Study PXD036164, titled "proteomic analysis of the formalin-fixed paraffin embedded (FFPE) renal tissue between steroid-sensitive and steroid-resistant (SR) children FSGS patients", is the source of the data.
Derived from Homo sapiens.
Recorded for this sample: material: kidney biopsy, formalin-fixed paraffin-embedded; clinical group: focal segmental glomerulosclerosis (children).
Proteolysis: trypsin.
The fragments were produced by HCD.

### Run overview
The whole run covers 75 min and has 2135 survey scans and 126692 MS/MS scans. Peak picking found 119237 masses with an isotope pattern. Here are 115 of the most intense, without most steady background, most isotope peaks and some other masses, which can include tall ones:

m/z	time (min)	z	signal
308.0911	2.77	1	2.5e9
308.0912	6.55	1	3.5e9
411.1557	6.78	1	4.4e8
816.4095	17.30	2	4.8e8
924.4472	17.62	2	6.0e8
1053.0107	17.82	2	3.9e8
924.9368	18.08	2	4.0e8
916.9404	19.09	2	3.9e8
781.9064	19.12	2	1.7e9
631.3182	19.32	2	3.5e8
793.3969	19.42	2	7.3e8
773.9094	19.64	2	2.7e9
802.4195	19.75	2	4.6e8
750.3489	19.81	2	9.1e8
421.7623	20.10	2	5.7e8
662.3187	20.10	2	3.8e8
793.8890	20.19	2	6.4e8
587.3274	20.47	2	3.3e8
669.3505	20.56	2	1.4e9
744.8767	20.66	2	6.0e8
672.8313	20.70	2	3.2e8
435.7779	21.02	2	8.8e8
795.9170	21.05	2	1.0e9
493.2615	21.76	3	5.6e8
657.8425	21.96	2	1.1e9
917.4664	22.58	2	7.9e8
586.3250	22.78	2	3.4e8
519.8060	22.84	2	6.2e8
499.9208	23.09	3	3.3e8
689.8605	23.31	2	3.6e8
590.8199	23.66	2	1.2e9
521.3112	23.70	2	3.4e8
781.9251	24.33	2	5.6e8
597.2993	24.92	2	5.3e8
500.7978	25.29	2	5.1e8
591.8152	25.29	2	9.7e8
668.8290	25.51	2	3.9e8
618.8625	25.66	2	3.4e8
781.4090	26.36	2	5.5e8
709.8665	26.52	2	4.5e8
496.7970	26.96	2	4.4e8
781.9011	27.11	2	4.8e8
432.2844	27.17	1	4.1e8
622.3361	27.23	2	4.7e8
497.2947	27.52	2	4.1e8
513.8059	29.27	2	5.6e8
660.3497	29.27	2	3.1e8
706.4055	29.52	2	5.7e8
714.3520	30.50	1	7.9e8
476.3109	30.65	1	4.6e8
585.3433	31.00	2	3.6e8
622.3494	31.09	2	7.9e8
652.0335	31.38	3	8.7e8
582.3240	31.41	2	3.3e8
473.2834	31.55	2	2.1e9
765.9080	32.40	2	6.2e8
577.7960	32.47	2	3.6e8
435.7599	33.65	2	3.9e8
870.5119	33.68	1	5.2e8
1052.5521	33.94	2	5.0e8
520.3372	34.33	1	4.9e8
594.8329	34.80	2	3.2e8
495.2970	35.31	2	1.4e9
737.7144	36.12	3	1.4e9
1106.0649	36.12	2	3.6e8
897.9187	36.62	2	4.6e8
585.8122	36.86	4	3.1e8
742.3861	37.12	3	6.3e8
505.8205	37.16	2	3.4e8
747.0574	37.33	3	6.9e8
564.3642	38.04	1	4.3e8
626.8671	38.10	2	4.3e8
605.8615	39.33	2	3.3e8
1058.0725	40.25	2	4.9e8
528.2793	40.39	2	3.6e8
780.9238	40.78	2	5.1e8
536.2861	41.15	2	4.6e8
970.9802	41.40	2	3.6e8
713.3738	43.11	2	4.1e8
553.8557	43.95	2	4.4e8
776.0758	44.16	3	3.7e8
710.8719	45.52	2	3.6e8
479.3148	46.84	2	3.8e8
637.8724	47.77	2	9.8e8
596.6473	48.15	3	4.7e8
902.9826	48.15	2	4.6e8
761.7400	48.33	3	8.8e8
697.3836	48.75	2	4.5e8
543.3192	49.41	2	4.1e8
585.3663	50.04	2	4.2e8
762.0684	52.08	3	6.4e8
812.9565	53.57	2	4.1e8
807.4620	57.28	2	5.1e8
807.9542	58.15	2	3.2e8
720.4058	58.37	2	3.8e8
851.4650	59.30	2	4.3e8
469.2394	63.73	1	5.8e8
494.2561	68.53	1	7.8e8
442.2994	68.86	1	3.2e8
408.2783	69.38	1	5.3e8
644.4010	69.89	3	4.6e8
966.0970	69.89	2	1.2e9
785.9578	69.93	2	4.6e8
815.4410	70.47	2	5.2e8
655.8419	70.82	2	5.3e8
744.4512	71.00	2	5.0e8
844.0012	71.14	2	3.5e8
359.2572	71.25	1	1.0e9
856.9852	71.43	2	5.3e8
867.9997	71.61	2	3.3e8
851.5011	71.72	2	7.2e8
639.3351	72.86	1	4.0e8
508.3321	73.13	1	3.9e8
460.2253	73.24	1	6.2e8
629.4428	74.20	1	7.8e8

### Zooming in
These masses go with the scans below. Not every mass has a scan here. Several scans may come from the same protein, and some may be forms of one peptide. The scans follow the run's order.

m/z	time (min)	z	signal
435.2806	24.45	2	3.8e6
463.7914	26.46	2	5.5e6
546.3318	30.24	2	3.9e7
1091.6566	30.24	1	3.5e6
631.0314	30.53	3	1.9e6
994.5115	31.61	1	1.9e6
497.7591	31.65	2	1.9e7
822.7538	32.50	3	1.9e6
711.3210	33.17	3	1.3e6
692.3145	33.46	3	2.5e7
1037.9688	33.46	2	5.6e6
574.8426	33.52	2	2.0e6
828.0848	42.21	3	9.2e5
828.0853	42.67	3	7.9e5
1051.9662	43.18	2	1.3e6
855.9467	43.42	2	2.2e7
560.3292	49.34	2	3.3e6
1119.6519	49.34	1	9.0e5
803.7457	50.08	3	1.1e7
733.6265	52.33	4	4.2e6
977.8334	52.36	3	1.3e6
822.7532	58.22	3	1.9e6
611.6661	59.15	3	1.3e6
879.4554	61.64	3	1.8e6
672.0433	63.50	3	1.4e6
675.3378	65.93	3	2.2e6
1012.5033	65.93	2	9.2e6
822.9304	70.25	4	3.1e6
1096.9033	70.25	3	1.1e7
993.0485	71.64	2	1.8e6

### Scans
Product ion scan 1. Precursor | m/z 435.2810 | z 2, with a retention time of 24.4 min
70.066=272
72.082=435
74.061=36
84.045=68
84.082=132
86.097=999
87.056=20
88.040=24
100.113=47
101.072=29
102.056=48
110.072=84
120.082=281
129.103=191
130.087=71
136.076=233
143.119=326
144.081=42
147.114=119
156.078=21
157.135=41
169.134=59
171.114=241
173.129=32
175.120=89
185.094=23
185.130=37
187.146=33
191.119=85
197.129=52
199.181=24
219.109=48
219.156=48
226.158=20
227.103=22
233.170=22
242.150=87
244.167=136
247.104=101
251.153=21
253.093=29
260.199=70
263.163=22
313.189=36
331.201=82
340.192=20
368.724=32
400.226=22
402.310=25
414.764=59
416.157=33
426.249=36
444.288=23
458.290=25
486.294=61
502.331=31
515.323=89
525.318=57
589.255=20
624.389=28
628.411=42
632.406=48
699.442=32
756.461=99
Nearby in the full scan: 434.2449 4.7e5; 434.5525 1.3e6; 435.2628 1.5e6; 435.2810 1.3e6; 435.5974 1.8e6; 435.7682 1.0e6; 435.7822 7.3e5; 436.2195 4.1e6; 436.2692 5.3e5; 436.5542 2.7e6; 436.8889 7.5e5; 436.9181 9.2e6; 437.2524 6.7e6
Peak identities: P immonium at 70.066, K-NH3 immonium at 84.082, L/I immonium at 86.097, y1-H2O at 129.103, y1-NH3 at 130.087, a2 at 143.119, y1 at 147.114, int AL-CO at 157.135, b2 at 171.114, int SP at 185.094, int AL at 185.130, y2-H2O at 226.158, b3 at 242.150, y2 at 244.167, y3-H2O at 313.189, y3 at 331.201, y4 at 444.288, y5 at 515.323, y6 at 628.411, y7 at 699.442, y8 at 756.461
Call: LGALALSPK
Estimated confidence: 0.99

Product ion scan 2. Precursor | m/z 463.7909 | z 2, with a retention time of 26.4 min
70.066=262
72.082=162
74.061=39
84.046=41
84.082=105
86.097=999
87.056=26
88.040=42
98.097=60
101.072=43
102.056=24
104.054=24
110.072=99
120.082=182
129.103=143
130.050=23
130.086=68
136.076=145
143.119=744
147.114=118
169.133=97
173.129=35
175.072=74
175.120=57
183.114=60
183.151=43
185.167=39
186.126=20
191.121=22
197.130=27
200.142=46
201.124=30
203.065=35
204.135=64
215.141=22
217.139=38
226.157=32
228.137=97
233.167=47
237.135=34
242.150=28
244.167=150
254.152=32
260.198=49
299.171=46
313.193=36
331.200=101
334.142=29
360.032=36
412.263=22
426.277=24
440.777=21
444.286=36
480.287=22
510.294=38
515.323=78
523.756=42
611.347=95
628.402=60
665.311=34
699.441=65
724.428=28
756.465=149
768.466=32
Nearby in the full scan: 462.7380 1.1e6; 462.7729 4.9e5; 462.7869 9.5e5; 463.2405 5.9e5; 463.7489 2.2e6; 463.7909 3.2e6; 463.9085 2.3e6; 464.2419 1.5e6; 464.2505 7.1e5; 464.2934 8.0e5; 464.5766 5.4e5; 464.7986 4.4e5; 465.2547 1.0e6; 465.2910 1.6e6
Against scan 1, this peptide measures about 57.02 Da heavier. Shared peaks include scan 1's y1, y2, y3, y4, y5, y6, y7 and y8. Moved by the same mass: scan 1's b2 to 228.137, b3 to 299.171.
Peak identities: P immonium at 70.066, K-NH3 immonium at 84.082, L/I immonium at 86.097, y1-H2O at 129.103, y1-NH3 at 130.086, a1 at 143.119, y1 at 147.114, int LS-CO at 173.129, int LS-H2O at 183.114, a2 at 200.142, int LS at 201.124, y2-H2O at 226.157, b2 at 228.137, int GAL at 242.150, y2 at 244.167, b3 at 299.171, y3-H2O at 313.193, y3 at 331.200, b4 at 412.263, y4-H2O at 426.277, y4 at 444.286, y5 at 515.323, y6 at 628.402, y7 at 699.441, y8 at 756.465
Call: [+57.0215]-LGALALSPK
Estimated confidence: 0.90

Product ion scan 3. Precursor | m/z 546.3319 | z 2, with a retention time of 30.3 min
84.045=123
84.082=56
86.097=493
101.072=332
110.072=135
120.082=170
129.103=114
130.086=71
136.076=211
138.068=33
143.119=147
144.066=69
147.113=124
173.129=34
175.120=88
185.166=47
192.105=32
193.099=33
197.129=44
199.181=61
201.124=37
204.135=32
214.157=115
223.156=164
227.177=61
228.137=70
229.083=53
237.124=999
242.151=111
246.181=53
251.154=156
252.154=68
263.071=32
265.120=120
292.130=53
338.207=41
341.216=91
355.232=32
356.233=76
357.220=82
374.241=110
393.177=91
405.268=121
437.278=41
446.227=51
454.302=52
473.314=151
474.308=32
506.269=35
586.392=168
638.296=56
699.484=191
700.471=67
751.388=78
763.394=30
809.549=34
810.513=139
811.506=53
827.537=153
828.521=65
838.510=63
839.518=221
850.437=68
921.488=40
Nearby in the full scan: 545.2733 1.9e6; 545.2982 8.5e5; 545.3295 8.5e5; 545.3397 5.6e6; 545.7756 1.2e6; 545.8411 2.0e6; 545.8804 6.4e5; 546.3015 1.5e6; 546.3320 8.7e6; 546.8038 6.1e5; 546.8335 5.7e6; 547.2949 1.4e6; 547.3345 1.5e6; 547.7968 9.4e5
Peak identities: Q-NH3 immonium at 84.045, K-NH3 immonium at 84.082, L/I immonium at 86.097, Q immonium at 101.072, y1-H2O at 129.103, y1-NH3 at 130.086, Y immonium at 136.076, y1 at 147.113, int LL-CO at 199.181, int QL-CO at 214.157, int LL at 227.177, int VQ at 228.137, a2 at 237.124, int QL at 242.151, y2 at 246.181, b2 at 265.120, int YQ at 292.130, int LVQ at 341.216, int QLL at 355.232, y3-NH3 at 357.220, y3 at 374.241, b3 at 393.177, int QLLV at 454.302, y4 at 473.314, b4 at 506.269, y5 at 586.392, y6 at 699.484, y7-NH3 at 810.513, y7 at 827.537
Call: TYQLLVQVK
Estimated confidence: 0.99

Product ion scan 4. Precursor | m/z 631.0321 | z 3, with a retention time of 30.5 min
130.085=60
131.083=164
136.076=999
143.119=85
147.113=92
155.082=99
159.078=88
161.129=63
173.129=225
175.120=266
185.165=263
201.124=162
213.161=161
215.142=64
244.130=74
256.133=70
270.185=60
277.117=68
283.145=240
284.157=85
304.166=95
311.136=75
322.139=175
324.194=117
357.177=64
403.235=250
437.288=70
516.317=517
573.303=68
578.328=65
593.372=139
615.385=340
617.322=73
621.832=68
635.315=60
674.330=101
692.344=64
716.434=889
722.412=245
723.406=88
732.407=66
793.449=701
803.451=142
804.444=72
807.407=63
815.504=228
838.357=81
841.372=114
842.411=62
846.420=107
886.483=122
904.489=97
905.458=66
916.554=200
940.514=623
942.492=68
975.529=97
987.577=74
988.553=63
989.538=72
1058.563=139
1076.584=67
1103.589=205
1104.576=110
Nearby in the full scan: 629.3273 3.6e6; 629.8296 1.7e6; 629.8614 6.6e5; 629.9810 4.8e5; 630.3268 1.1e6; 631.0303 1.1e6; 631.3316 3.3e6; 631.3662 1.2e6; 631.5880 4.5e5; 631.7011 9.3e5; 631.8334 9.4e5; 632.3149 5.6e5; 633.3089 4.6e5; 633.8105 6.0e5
Peak identities: y1 at 175.120, a2 at 185.165, b2 at 213.161, int ATA at 244.130, b3 at 270.185, y2 at 304.166, y3 at 403.235, y4 at 516.317, b7 at 578.328, y5 at 615.385, y6 at 716.434, b9 at 732.407, b10 at 803.451, y7 at 815.504, b11-H2O at 886.483, b11 at 904.489, y8 at 916.554, b12 at 975.529, y9 at 987.577, b13-H2O at 1058.563, b13 at 1076.584
Call: LVGPGPGPGATATVTVLVER
Estimated confidence: 0.99

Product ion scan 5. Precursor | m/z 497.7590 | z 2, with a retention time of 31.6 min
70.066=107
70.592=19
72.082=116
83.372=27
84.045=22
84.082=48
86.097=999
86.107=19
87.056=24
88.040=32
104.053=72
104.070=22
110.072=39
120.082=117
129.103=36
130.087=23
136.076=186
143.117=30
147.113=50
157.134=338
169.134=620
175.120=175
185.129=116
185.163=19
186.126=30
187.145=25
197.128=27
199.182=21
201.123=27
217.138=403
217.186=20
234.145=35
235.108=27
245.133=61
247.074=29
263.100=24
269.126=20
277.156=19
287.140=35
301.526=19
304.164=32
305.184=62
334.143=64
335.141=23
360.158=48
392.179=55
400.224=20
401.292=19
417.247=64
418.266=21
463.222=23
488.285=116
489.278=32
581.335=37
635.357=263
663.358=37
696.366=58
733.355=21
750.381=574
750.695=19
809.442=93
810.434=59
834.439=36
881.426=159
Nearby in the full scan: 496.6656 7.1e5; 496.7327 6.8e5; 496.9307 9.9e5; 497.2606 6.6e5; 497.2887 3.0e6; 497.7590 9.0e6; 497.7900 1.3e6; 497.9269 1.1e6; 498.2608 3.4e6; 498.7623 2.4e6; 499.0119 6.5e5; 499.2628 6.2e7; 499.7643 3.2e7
Peak identities: E-H2O immonium at 84.045, L/I immonium at 86.097, D immonium at 88.040, M immonium at 104.053, F immonium at 120.082, int AI-CO at 157.134, y1 at 175.120, int AI at 185.129, a2 at 217.138, b2 at 245.133, int MD at 247.074, y2 at 304.164, int DFA at 334.143, b3 at 360.158, y3-NH3 at 400.224, y3 at 417.247, y4 at 488.285, y5 at 635.357, y6-NH3 at 733.355, y6 at 750.381, y7 at 881.426
Call: LMDFAIER
Estimated confidence: 0.99

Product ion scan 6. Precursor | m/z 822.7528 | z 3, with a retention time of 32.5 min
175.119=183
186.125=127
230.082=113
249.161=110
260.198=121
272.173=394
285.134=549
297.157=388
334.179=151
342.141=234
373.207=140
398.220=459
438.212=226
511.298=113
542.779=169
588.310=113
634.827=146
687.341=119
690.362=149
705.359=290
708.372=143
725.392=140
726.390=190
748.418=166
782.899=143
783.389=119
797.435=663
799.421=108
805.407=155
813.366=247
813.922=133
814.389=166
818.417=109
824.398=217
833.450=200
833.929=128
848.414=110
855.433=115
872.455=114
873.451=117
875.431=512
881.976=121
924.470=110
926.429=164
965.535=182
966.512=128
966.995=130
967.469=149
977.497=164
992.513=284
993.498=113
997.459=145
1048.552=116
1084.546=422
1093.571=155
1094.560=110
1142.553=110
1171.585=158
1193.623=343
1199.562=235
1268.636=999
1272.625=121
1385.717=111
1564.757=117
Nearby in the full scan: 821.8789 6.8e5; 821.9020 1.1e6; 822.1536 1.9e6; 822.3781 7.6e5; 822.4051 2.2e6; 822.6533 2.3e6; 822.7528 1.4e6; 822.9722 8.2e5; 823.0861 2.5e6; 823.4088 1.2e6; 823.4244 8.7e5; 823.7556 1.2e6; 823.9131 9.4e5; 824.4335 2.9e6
Peak identities: y1 at 175.119, y2 at 272.173, b2 at 285.134, int QAP at 297.157, b3 at 398.220, b4 at 511.298, y11^2 at 687.341, b6-H2O at 708.372, b6 at 726.390, b7 at 797.435, y16-NH3^2 at 926.429, b9 at 965.535, y7 at 977.497, b10 at 1093.571
Call: FHILSQAPAQPSPDM[+57.0215]FQLEPR
Estimated confidence: 0.50
Also possible: FHILSQAPAQPSPDMFQLE[+57.0215]PR - 0.25
Same sequence; the site is what is uncertain.

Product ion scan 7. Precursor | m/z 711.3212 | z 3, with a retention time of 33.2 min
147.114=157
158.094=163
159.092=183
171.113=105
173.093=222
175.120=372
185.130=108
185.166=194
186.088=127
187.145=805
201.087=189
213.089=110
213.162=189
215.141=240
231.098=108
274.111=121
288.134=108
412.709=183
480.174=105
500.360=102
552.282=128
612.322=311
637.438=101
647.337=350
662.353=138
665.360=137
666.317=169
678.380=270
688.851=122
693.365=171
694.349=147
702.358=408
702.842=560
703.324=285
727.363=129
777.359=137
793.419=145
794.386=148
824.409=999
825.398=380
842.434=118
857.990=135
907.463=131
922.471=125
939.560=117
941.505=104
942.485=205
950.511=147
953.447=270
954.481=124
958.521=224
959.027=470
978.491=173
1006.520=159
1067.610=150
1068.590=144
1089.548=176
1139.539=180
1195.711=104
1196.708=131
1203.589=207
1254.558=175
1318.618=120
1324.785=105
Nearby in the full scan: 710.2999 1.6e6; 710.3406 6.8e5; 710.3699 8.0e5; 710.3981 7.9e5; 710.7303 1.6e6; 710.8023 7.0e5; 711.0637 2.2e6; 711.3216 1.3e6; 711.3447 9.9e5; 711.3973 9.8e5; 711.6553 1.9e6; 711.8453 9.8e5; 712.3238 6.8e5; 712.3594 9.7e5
Peak identities: y1-NH3 at 158.094, W immonium at 159.092, y1 at 175.120, y7^2 at 412.709, y5 at 612.322, y6 at 727.363, y13-H2O^2 at 777.359, y7 at 824.409, y8 at 953.447, y9 at 1139.539, y10 at 1254.558
Call: GDTEGTFGLDWEPDSGH[+57.0215]VR
Estimated confidence: 0.35

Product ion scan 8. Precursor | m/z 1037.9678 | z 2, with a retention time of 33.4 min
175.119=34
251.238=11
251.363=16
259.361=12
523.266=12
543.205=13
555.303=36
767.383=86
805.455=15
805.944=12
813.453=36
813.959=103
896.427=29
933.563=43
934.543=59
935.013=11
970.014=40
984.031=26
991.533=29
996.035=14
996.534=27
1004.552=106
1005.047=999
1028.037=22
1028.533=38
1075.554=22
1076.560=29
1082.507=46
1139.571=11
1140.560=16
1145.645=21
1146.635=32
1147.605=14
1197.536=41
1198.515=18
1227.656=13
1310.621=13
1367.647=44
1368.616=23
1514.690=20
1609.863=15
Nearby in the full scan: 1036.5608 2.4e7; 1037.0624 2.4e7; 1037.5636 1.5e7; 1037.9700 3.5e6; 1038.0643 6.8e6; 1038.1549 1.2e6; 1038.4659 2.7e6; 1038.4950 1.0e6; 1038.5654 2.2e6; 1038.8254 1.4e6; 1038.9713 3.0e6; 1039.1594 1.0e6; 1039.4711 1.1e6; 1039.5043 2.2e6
Peak identities: y1 at 175.119, b6-H2O at 543.205, y5 at 555.303, y7 at 767.383, y8 at 896.427, y9 at 1082.507, y10 at 1197.536, y11 at 1310.621, y12 at 1367.647
Call: GDTEGTFGLDWEPDSGHVR
Estimated confidence: 0.99

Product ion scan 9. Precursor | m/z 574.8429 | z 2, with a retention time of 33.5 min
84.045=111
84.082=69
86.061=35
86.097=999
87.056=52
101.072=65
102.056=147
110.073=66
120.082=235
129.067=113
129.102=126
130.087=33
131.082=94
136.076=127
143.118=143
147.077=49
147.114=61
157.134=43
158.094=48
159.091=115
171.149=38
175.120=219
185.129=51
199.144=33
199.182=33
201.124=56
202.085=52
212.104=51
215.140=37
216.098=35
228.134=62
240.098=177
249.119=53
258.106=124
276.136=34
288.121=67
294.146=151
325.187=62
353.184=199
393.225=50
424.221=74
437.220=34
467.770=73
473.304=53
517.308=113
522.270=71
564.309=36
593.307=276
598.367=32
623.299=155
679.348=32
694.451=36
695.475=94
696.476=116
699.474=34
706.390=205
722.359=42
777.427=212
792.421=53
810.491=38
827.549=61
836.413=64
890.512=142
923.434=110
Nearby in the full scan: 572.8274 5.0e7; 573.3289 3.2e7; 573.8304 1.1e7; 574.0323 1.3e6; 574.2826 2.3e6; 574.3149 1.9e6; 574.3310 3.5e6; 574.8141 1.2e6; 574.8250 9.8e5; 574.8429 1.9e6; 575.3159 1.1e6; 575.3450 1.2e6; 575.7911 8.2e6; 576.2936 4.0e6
Relative to scan 3, the neutral mass is about 57.02 Da heavier. Shared peaks include that scan's y1, y4, y6 and y7.
Peak identities: Q-NH3 immonium at 84.045, K-NH3 immonium at 84.082, L/I immonium at 86.097, Q immonium at 101.072, y1-H2O at 129.102, y1-NH3 at 130.087, a1 at 131.082, Y immonium at 136.076, y1 at 147.114, a2 at 294.146, y4 at 473.304, y6 at 699.474, y7 at 827.549
Call: [+57.0215]-TYQLLVQVK
Estimated confidence: 0.50

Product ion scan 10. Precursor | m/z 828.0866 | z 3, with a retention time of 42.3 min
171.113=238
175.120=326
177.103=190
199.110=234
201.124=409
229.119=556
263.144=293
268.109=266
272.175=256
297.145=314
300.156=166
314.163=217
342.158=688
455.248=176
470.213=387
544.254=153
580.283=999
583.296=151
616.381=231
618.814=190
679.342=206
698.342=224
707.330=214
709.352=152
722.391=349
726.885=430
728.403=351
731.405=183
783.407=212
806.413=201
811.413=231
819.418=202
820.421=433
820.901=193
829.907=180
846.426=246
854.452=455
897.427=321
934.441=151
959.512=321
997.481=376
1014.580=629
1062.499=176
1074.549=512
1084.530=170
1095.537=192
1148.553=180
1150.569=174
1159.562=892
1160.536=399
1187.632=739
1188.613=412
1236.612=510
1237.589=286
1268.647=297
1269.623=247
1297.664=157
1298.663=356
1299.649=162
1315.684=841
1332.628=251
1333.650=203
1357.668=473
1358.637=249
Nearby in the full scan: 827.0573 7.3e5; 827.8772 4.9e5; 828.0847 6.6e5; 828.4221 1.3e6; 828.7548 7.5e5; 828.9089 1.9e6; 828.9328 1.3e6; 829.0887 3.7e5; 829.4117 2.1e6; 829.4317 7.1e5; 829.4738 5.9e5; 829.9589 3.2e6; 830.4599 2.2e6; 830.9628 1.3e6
Peak identities: y1 at 175.120, a1 at 177.103, y2 at 272.175, a2 at 314.163, b2 at 342.158, b3 at 455.248, b6 at 783.407, b7 at 854.452, y9 at 1148.553, y11 at 1332.628
Call: [+57.0215]-FHILSQAPAQPSPDM[+15.9949]FQLEPR
Estimated confidence: 0.25
Also possible: FH[+57.0215]ILSQAPAQPSPDM[+15.9949]FQLEPR - 0.10
Same sequence; the site is what is uncertain.

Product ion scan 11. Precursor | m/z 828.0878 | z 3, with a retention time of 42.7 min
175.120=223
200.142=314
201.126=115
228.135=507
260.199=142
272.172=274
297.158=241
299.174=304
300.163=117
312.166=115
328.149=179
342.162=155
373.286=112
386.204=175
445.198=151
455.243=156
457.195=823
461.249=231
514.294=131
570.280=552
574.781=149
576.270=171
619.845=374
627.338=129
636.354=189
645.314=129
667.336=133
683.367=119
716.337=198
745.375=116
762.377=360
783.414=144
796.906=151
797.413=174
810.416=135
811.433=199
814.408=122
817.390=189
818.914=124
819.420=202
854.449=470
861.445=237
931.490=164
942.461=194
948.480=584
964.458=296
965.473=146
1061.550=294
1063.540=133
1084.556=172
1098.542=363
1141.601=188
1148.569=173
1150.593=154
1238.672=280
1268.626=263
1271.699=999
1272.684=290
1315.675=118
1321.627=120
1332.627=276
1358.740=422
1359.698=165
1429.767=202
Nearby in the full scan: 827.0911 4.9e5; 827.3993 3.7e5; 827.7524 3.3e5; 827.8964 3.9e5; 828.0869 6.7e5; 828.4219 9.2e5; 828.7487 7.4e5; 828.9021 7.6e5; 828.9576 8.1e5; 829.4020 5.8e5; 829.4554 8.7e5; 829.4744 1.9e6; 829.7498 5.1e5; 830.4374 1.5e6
Peak identities: y1 at 175.120, y2 at 272.172, b2 at 342.162, y6-H2O^2 at 386.204, b3 at 455.243, y4 at 514.294, y9^2 at 574.781, b6 at 783.414, b7 at 854.449, b10 at 1150.593, y11-CH4SO at 1268.626, y11 at 1332.627
Call: FH[+57.0215]ILSQAPAQPSPDM[+15.9949]FQLEPR
Estimated confidence: 0.25
Also possible: [+57.0215]-FHILSQAPAQPSPDM[+15.9949]FQLEPR - 0.10
Same sequence; the site is what is uncertain.

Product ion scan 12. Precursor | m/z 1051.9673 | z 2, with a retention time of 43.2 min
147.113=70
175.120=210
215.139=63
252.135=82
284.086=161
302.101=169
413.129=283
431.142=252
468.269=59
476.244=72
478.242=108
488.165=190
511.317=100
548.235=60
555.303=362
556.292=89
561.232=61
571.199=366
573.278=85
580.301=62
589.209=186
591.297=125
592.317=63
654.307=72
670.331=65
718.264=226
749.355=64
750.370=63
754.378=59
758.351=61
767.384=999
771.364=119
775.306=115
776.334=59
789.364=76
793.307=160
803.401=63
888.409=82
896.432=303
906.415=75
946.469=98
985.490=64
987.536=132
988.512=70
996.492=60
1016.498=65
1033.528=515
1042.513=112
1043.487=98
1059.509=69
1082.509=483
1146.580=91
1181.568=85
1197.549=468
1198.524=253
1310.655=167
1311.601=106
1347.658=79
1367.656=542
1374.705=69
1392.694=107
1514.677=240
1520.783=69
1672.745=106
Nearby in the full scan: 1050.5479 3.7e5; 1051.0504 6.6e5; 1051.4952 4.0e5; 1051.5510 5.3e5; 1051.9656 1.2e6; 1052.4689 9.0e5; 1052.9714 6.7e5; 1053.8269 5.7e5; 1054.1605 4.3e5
Compared with scan 8, this peptide measures about 28.00 Da heavier. Shared peaks include scan 8's y1, y5, y7, y8, y9, y10 and y12.
Peak identities: y1 at 175.120, b3-H2O at 284.086, b3 at 302.101, b4-H2O at 413.129, b4 at 431.142, y4 at 468.269, b5 at 488.165, y5 at 555.303, b6-H2O at 571.199, b6 at 589.209, y6 at 670.331, b7-H2O at 718.264, y13-NH3^2 at 749.355, y7-NH3 at 750.370, y7 at 767.384, b8-H2O at 775.306, b8 at 793.307, y8 at 896.432, y9 at 1082.509, y10 at 1197.549, y12 at 1367.656
Call: [+27.9949]-GDTEGTFGLDWEPDSGHVR
Estimated confidence: 0.90

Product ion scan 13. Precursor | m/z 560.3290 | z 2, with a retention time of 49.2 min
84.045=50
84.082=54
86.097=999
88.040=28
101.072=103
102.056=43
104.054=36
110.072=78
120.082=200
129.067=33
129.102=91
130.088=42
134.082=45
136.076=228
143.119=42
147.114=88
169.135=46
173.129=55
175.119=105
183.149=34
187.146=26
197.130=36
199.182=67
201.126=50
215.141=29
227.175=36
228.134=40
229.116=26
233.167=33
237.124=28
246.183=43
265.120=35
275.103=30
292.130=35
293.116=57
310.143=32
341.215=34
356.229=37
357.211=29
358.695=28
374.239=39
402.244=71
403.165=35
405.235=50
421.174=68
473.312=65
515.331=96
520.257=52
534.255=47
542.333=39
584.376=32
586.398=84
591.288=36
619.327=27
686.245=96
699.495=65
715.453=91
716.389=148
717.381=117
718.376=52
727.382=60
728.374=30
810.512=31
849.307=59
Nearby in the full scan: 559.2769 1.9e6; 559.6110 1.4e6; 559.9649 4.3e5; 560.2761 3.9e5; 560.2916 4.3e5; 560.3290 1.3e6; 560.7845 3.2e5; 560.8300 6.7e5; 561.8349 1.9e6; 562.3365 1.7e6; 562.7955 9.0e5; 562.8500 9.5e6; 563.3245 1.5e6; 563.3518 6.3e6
Against scan 3, this peptide measures about 27.99 Da heavier. Shared peaks include scan 3's y1, y2, y3, y4 and y5. Shifted by that mass: that scan's b2 to 293.116, b3 to 421.174, b4 to 534.255.
Peak identities: Q-NH3 immonium at 84.045, K-NH3 immonium at 84.082, L/I immonium at 86.097, Q immonium at 101.072, a1 at 102.056, y1-H2O at 129.102, y1-NH3 at 130.088, Y immonium at 136.076, y1 at 147.114, int LL-CO at 199.182, int LL at 227.175, int VQ at 228.134, y2 at 246.183, a2 at 265.120, b2-H2O at 275.103, int YQ at 292.130, b2 at 293.116, y3-H2O at 356.229, y3-NH3 at 357.211, y3 at 374.239, b3-H2O at 403.165, b3 at 421.174, y4 at 473.312, b4 at 534.255, y5 at 586.398, y7-NH3 at 810.512
Call: [+27.9949]-TYQLLVQVK
Estimated confidence: 0.85

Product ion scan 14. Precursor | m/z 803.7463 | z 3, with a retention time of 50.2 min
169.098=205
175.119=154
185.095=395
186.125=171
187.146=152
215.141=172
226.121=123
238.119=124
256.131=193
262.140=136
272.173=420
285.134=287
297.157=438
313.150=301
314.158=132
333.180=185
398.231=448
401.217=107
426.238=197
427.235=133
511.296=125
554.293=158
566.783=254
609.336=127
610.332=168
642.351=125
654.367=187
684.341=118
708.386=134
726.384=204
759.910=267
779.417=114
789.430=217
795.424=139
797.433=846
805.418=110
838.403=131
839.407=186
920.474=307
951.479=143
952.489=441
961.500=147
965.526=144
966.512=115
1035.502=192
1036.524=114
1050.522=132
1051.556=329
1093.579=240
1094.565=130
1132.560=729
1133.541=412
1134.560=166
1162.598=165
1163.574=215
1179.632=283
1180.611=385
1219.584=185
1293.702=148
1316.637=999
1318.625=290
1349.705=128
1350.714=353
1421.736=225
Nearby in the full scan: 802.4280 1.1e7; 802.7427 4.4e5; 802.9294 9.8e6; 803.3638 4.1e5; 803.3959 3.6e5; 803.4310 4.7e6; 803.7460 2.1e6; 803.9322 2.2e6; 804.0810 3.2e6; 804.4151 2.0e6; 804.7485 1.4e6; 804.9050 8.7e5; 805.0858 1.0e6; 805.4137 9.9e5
Peak identities: y1 at 175.119, y2 at 272.173, b2 at 285.134, int QAP at 297.157, y3 at 401.217, b4 at 511.296, y9^2 at 566.783, y5 at 642.351, b6-H2O at 708.386, b6 at 726.384, b7-H2O at 779.417, y6 at 789.430, b7 at 797.433, y7 at 920.474, b9 at 965.526, y8 at 1035.502, b10 at 1093.579, y9 at 1132.560, y10 at 1219.584, y11 at 1316.637
Call: FHILSQAPAQPSPDMFQLEPR
Estimated confidence: 0.99
Probably co-isolated: SPAGLQVLNDYLADK, 2+, precursor 802.43. Ions: b2 at 185.095, b3 at 256.131, y2 at 262.140, b4 at 313.150, y3 at 333.180, b5 at 426.238, b6 at 554.293, y7 at 838.403, y8 at 951.479

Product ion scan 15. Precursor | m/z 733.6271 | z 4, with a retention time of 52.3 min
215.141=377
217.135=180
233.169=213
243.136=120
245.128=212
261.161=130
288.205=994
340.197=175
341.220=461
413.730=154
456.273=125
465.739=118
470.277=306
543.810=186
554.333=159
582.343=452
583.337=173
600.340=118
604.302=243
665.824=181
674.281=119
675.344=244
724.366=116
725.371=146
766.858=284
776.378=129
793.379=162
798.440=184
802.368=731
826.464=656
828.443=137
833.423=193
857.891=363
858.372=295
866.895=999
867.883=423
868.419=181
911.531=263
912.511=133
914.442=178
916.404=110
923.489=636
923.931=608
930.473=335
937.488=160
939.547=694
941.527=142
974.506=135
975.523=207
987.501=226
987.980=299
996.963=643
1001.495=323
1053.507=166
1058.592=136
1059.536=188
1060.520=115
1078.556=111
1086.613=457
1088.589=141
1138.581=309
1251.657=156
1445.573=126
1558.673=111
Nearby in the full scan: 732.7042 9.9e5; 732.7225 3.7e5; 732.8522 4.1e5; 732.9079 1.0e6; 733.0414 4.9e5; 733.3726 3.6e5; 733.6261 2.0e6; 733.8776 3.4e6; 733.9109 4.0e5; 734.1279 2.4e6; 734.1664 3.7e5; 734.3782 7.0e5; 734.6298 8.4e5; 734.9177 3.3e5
Peak identities: int LE-CO at 215.141, int PF-CO at 217.135, int LE at 243.136, int PF at 245.128, int FL at 261.161, y2 at 288.205, b7^2 at 340.197, b8^2 at 413.730, y9^2 at 465.739, b9^2 at 470.277, b10^2 at 543.810, b6 at 582.343, b11^2 at 600.340, y5 at 604.302, y12^2 at 665.824, y6 at 675.344, y14^2 at 766.858, y7 at 776.378, y15-H2O^2 at 793.379, y15^2 at 802.368, b8 at 826.464, y8 at 833.423, y16-H2O^2 at 857.891, y16-NH3^2 at 858.372, y16^2 at 866.895, y17-H2O^2 at 914.442, y9 at 930.473, b9 at 939.547, y18-H2O^2 at 987.980, y18^2 at 996.963, b18^2 at 1001.495, y19^2 at 1053.507, b20^2 at 1078.556, b10 at 1086.613
Call: GTRPGIPFLFLEASDRDEPGTANSDLR
Estimated confidence: 0.99

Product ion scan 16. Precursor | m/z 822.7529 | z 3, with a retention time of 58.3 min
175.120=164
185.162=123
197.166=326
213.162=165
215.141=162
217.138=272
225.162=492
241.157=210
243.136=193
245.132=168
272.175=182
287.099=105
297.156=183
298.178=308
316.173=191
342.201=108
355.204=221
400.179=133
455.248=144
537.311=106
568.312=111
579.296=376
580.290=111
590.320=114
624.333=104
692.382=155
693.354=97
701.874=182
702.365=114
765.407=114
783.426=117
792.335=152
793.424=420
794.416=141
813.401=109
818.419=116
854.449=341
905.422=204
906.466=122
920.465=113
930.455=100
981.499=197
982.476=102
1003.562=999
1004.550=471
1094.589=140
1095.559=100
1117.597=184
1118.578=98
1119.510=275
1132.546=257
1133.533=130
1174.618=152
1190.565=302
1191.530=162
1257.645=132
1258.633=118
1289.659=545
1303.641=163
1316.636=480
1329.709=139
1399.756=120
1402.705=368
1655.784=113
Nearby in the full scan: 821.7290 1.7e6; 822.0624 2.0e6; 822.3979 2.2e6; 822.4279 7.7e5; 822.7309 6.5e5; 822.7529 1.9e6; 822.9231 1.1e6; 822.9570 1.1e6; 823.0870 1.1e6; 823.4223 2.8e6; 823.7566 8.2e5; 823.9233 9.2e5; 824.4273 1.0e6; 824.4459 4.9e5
Peak identities: y1 at 175.120, y2 at 272.175, b3 at 455.248, b11^2 at 624.333, b6-H2O at 765.407, b6 at 783.426, b7 at 854.449, y7 at 920.465, b9-H2O at 1004.550, y9 at 1132.546, y11 at 1316.636
Call: FH[+57.0215]ILSQAPAQPSPDMFQLEPR
Estimated confidence: 0.20
Also possible: [+57.0215]-FHILSQAPAQPSPDMFQLEPR - 0.15
Same sequence; the site is what is uncertain.

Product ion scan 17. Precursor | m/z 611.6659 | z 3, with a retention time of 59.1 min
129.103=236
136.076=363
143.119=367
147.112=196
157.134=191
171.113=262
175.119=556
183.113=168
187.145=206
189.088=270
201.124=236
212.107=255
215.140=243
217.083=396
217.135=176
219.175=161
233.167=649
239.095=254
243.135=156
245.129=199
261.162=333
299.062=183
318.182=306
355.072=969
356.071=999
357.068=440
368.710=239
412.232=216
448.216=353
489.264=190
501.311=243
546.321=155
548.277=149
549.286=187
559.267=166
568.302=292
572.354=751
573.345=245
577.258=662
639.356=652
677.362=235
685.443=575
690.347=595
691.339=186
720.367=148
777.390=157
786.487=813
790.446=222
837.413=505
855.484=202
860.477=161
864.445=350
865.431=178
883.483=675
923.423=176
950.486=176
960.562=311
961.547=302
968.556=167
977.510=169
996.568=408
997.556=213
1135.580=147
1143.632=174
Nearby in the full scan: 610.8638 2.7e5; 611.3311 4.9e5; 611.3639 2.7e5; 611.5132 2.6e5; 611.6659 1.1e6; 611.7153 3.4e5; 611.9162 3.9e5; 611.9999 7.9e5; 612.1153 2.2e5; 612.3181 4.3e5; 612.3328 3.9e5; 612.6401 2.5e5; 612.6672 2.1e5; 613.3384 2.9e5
Peak identities: y1 at 175.119, b7^2 at 368.710, int TRPG at 412.232, y4 at 448.216, y9^2 at 549.286, y5 at 577.258, b6 at 639.356, y6 at 690.347, y7 at 837.413, a8 at 855.484, b8 at 883.483, b9 at 996.568, b10 at 1143.632
Call: [+57.0215]-GTRPGIPFLFLEASDR
Estimated confidence: 0.45

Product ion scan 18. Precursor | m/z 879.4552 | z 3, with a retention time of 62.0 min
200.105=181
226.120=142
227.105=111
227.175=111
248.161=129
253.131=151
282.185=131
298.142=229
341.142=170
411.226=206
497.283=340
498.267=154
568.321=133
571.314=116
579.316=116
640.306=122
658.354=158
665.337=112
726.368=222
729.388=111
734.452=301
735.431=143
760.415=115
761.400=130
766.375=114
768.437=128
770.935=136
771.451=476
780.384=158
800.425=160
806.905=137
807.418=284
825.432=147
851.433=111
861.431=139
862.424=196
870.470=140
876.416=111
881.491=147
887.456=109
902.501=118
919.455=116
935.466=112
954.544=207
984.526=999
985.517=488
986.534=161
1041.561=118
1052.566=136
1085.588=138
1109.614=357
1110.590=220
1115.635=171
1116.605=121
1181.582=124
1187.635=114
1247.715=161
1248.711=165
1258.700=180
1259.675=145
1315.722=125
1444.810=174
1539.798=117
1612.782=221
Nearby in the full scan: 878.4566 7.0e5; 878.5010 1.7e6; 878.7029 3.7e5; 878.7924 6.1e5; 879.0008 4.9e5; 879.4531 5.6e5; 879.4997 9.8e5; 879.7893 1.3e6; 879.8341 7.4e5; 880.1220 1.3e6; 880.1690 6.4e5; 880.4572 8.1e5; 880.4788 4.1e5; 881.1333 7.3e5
Peak identities: b2 at 200.105, y2 at 248.161, y6 at 734.452, y14^2 at 806.905, y9 at 1052.566, y10 at 1109.614, y14 at 1612.782
Call: AQPAELSVEVPENYGGNFPLYLTK
Estimated confidence: 0.90

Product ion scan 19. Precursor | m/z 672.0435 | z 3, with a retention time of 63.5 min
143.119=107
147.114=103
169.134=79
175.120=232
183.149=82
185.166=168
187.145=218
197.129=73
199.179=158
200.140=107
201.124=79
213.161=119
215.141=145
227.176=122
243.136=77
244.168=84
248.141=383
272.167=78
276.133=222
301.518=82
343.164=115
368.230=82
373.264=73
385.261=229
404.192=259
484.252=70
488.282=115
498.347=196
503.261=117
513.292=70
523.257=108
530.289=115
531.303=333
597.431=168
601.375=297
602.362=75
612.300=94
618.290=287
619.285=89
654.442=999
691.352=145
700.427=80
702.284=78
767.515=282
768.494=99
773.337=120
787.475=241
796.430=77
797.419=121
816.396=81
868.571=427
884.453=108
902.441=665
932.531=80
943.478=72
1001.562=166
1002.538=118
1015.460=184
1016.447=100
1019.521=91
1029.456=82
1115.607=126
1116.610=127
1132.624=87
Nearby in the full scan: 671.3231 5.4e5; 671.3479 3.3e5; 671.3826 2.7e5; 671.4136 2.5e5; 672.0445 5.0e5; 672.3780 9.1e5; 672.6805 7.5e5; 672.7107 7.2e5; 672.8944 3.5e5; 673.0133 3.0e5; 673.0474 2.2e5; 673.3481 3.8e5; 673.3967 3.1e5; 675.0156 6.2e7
Peak identities: y1 at 175.120, a2 at 248.141, b2 at 276.133, int QVD at 343.164, y3-NH3 at 368.230, y3 at 385.261, b3 at 404.192, y4 at 498.347, b4 at 503.261, b5 at 618.290, y6 at 654.442, y7 at 767.515, b7 at 816.396, y8 at 868.571, b10-H2O at 1029.456
Call: [+57.0215]-AFQVDPTSGSVTLGVLPLR
Estimated confidence: 0.70

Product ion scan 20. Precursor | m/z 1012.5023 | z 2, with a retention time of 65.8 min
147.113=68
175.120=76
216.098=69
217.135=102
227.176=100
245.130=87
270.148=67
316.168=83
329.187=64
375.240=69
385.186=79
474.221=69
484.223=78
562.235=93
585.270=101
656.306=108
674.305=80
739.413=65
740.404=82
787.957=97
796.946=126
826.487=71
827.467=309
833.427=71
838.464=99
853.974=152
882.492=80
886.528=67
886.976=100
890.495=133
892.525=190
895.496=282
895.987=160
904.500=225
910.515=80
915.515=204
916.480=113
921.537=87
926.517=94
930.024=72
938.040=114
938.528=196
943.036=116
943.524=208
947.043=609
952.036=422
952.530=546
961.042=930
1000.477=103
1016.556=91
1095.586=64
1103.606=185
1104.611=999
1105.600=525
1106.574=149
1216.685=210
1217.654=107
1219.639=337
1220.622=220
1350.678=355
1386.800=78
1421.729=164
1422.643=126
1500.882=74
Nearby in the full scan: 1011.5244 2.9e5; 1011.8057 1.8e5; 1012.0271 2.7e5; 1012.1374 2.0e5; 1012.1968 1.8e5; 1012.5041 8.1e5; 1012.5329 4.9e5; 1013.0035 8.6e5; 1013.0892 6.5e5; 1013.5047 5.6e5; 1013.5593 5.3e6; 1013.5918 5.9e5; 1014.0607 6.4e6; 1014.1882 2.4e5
Peak identities: y1 at 175.120, int PFA at 316.168, y3 at 375.240, int PFAMD at 562.235, b6-H2O at 585.270, b7-H2O at 656.306, b7 at 674.305, y15^2 at 833.427, y8 at 892.525, y10 at 1104.611, y11 at 1219.639, y12 at 1350.678, y13 at 1421.729
Call: ATEGPFAMDPDSGFLLVTR
Estimated confidence: 0.90

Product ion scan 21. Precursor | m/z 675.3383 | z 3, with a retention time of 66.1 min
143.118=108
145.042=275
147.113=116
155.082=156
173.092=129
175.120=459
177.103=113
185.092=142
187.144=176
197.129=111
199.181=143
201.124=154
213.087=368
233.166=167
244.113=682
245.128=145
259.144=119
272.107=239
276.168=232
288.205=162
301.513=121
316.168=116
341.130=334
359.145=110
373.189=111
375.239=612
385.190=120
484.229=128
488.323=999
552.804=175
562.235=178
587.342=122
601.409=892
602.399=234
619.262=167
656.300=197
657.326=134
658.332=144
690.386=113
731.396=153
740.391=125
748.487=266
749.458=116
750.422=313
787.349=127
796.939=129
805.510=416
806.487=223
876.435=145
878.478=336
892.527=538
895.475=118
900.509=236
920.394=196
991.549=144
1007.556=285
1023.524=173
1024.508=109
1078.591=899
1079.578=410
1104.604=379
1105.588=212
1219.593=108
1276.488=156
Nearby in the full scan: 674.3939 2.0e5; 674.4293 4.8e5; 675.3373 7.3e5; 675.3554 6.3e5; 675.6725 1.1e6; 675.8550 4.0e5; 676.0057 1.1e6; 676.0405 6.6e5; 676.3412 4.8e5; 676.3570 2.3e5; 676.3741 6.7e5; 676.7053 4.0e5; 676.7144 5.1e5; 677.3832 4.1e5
Same neutral mass as scan 20, in a different charge state and at about the same time. The peaks in common include scan 20's y1, y3, y8 and y10.
Peak identities: b2-H2O at 155.082, b2 at 173.092, y1 at 175.120, y2-NH3 at 259.144, y2 at 276.168, int PFA at 316.168, int GPFA at 373.189, y3 at 375.239, y4 at 488.323, y10^2 at 552.804, int PFAMD at 562.235, y5 at 601.409, b7-H2O at 656.300, y6 at 748.487, b8-H2O at 787.349, y7 at 805.510, y8 at 892.527, b9 at 920.394, y9 at 1007.556, y10 at 1104.604
Call: ATEGPFAMDPDSGFLLVTR
Estimated confidence: 0.99

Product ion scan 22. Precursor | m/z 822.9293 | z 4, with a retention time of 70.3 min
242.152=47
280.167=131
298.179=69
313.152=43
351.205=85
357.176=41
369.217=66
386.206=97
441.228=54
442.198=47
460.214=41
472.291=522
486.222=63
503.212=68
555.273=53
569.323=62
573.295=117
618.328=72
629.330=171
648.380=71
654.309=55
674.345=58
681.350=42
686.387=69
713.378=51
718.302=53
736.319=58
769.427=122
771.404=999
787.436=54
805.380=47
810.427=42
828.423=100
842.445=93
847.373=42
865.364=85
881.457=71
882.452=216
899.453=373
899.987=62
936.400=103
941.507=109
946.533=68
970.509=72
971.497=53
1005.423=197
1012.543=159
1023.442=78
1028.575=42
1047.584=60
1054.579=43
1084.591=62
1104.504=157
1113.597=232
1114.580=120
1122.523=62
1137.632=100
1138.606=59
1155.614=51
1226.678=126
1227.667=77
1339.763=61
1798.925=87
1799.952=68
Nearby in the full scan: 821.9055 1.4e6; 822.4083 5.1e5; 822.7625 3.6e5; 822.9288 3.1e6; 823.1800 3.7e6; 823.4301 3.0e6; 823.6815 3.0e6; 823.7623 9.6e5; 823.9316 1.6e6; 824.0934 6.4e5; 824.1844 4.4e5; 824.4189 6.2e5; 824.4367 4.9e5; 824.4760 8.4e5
Peak identities: int IQ at 242.152, int PIS-H2O at 280.167, int PIS at 298.179, int QPS at 313.152, b3 at 357.176, int PISA at 369.217, y7^2 at 386.206, y8-H2O^2 at 441.228, y4 at 472.291, b4 at 486.222, y6 at 674.345, b6-H2O at 718.302, b6 at 736.319, y7 at 771.404, y14^2 at 787.436, b7 at 865.364, y8-H2O at 881.457, y8 at 899.453, y17^2 at 899.987, b8 at 936.400, y19-NH3^2 at 970.509, b9-H2O at 1005.423, y9 at 1012.543, b9 at 1023.442, b10-H2O at 1104.504, y10 at 1113.597, y11 at 1226.678, y12 at 1339.763
Call: LDQESYEASVPISAPAGSFLLTIQPSDPISR
Estimated confidence: 0.99

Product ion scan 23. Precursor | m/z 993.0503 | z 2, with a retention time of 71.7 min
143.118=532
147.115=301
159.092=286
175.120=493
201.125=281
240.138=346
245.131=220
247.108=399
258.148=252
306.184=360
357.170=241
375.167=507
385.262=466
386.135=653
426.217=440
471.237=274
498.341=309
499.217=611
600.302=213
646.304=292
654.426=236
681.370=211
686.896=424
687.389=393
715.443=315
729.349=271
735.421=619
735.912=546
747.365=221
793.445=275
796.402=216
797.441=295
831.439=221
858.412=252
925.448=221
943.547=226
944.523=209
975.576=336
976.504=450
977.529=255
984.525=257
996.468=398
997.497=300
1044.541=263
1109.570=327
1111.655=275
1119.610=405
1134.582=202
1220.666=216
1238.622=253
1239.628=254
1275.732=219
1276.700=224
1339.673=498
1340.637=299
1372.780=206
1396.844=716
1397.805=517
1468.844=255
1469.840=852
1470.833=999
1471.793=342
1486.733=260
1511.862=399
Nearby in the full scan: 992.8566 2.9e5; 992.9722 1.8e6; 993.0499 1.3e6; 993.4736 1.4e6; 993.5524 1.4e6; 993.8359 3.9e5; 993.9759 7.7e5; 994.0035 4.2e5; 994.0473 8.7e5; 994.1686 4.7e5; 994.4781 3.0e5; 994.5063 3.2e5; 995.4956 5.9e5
Peak identities: y1 at 175.120, b2 at 247.108, b3 at 375.167, y3 at 385.262, y4 at 498.341, y6 at 654.426, y16-NH3^2 at 797.441, precursor-NH3^2 at 984.525, y15 at 1511.862
Call: [+27.9949]-AFQVDPTSGSVTLGVLPLR
Estimated confidence: 0.40

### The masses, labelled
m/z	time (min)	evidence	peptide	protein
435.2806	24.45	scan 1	LGALALSPK	CDH16
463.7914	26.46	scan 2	[+57.0215]-LGALALSPK	CDH16
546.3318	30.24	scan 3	TYQLLVQVK	CDH16
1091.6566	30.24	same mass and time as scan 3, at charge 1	TYQLLVQVK	CDH16
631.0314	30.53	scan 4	LVGPGPGPGATATVTVLVER	CDH16
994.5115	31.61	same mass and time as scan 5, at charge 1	LMDFAIER	CDH16
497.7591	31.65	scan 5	LMDFAIER	CDH16
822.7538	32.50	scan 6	FHILSQAPAQPSPDM[+57.0215]FQLEPR (only a guess)	CDH16, if the peptide is right
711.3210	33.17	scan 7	GDTEGTFGLDWEPDSGH[+57.0215]VR (only a guess)	CDH16, if the peptide is right
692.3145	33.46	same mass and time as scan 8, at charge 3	GDTEGTFGLDWEPDSGHVR	CDH16
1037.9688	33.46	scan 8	GDTEGTFGLDWEPDSGHVR	CDH16
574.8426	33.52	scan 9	[+57.0215]-TYQLLVQVK (uncertain)	CDH16, if the peptide is right
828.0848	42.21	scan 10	[+57.0215]-FHILSQAPAQPSPDM[+15.9949]FQLEPR (only a guess)	CDH16, if the peptide is right
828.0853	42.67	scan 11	FH[+57.0215]ILSQAPAQPSPDM[+15.9949]FQLEPR (only a guess)	CDH16, if the peptide is right
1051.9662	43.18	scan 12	[+27.9949]-GDTEGTFGLDWEPDSGHVR	CDH16
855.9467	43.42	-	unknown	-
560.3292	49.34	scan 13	[+27.9949]-TYQLLVQVK	CDH16
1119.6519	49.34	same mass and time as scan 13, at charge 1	[+27.9949]-TYQLLVQVK	CDH16
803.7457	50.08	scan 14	FHILSQAPAQPSPDMFQLEPR	CDH16
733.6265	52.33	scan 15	GTRPGIPFLFLEASDRDEPGTANSDLR	CDH16
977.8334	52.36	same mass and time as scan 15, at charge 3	GTRPGIPFLFLEASDRDEPGTANSDLR	CDH16
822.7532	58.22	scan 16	FH[+57.0215]ILSQAPAQPSPDMFQLEPR (only a guess)	CDH16, if the peptide is right
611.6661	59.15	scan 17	[+57.0215]-GTRPGIPFLFLEASDR (only a guess)	CDH16, if the peptide is right
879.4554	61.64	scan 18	AQPAELSVEVPENYGGNFPLYLTK	CDH16
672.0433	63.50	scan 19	[+57.0215]-AFQVDPTSGSVTLGVLPLR (uncertain)	CDH16, if the peptide is right
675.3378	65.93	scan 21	ATEGPFAMDPDSGFLLVTR	CDH16
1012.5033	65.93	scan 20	ATEGPFAMDPDSGFLLVTR	CDH16
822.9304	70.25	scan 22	LDQESYEASVPISAPAGSFLLTIQPSDPISR	CDH16
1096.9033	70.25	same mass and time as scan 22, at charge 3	LDQESYEASVPISAPAGSFLLTIQPSDPISR	CDH16
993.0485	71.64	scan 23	[+27.9949]-AFQVDPTSGSVTLGVLPLR (only a guess)	CDH16, if the peptide is right

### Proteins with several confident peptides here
- Scans 1, 2, 3, 4, 5, 8, 12, 13, 14, 15, 18, 20, 21 and 22: 10 peptides of Cadherin-16 (CDH16, O75309). These scans cover residues 20-43, 64-82, 138-194, 206-214, 485-511, 538-557 and 564-594 of its 829 residues. Scans 6, 7, 9, 10, 11, 16, 17, 19 and 23 may belong here too.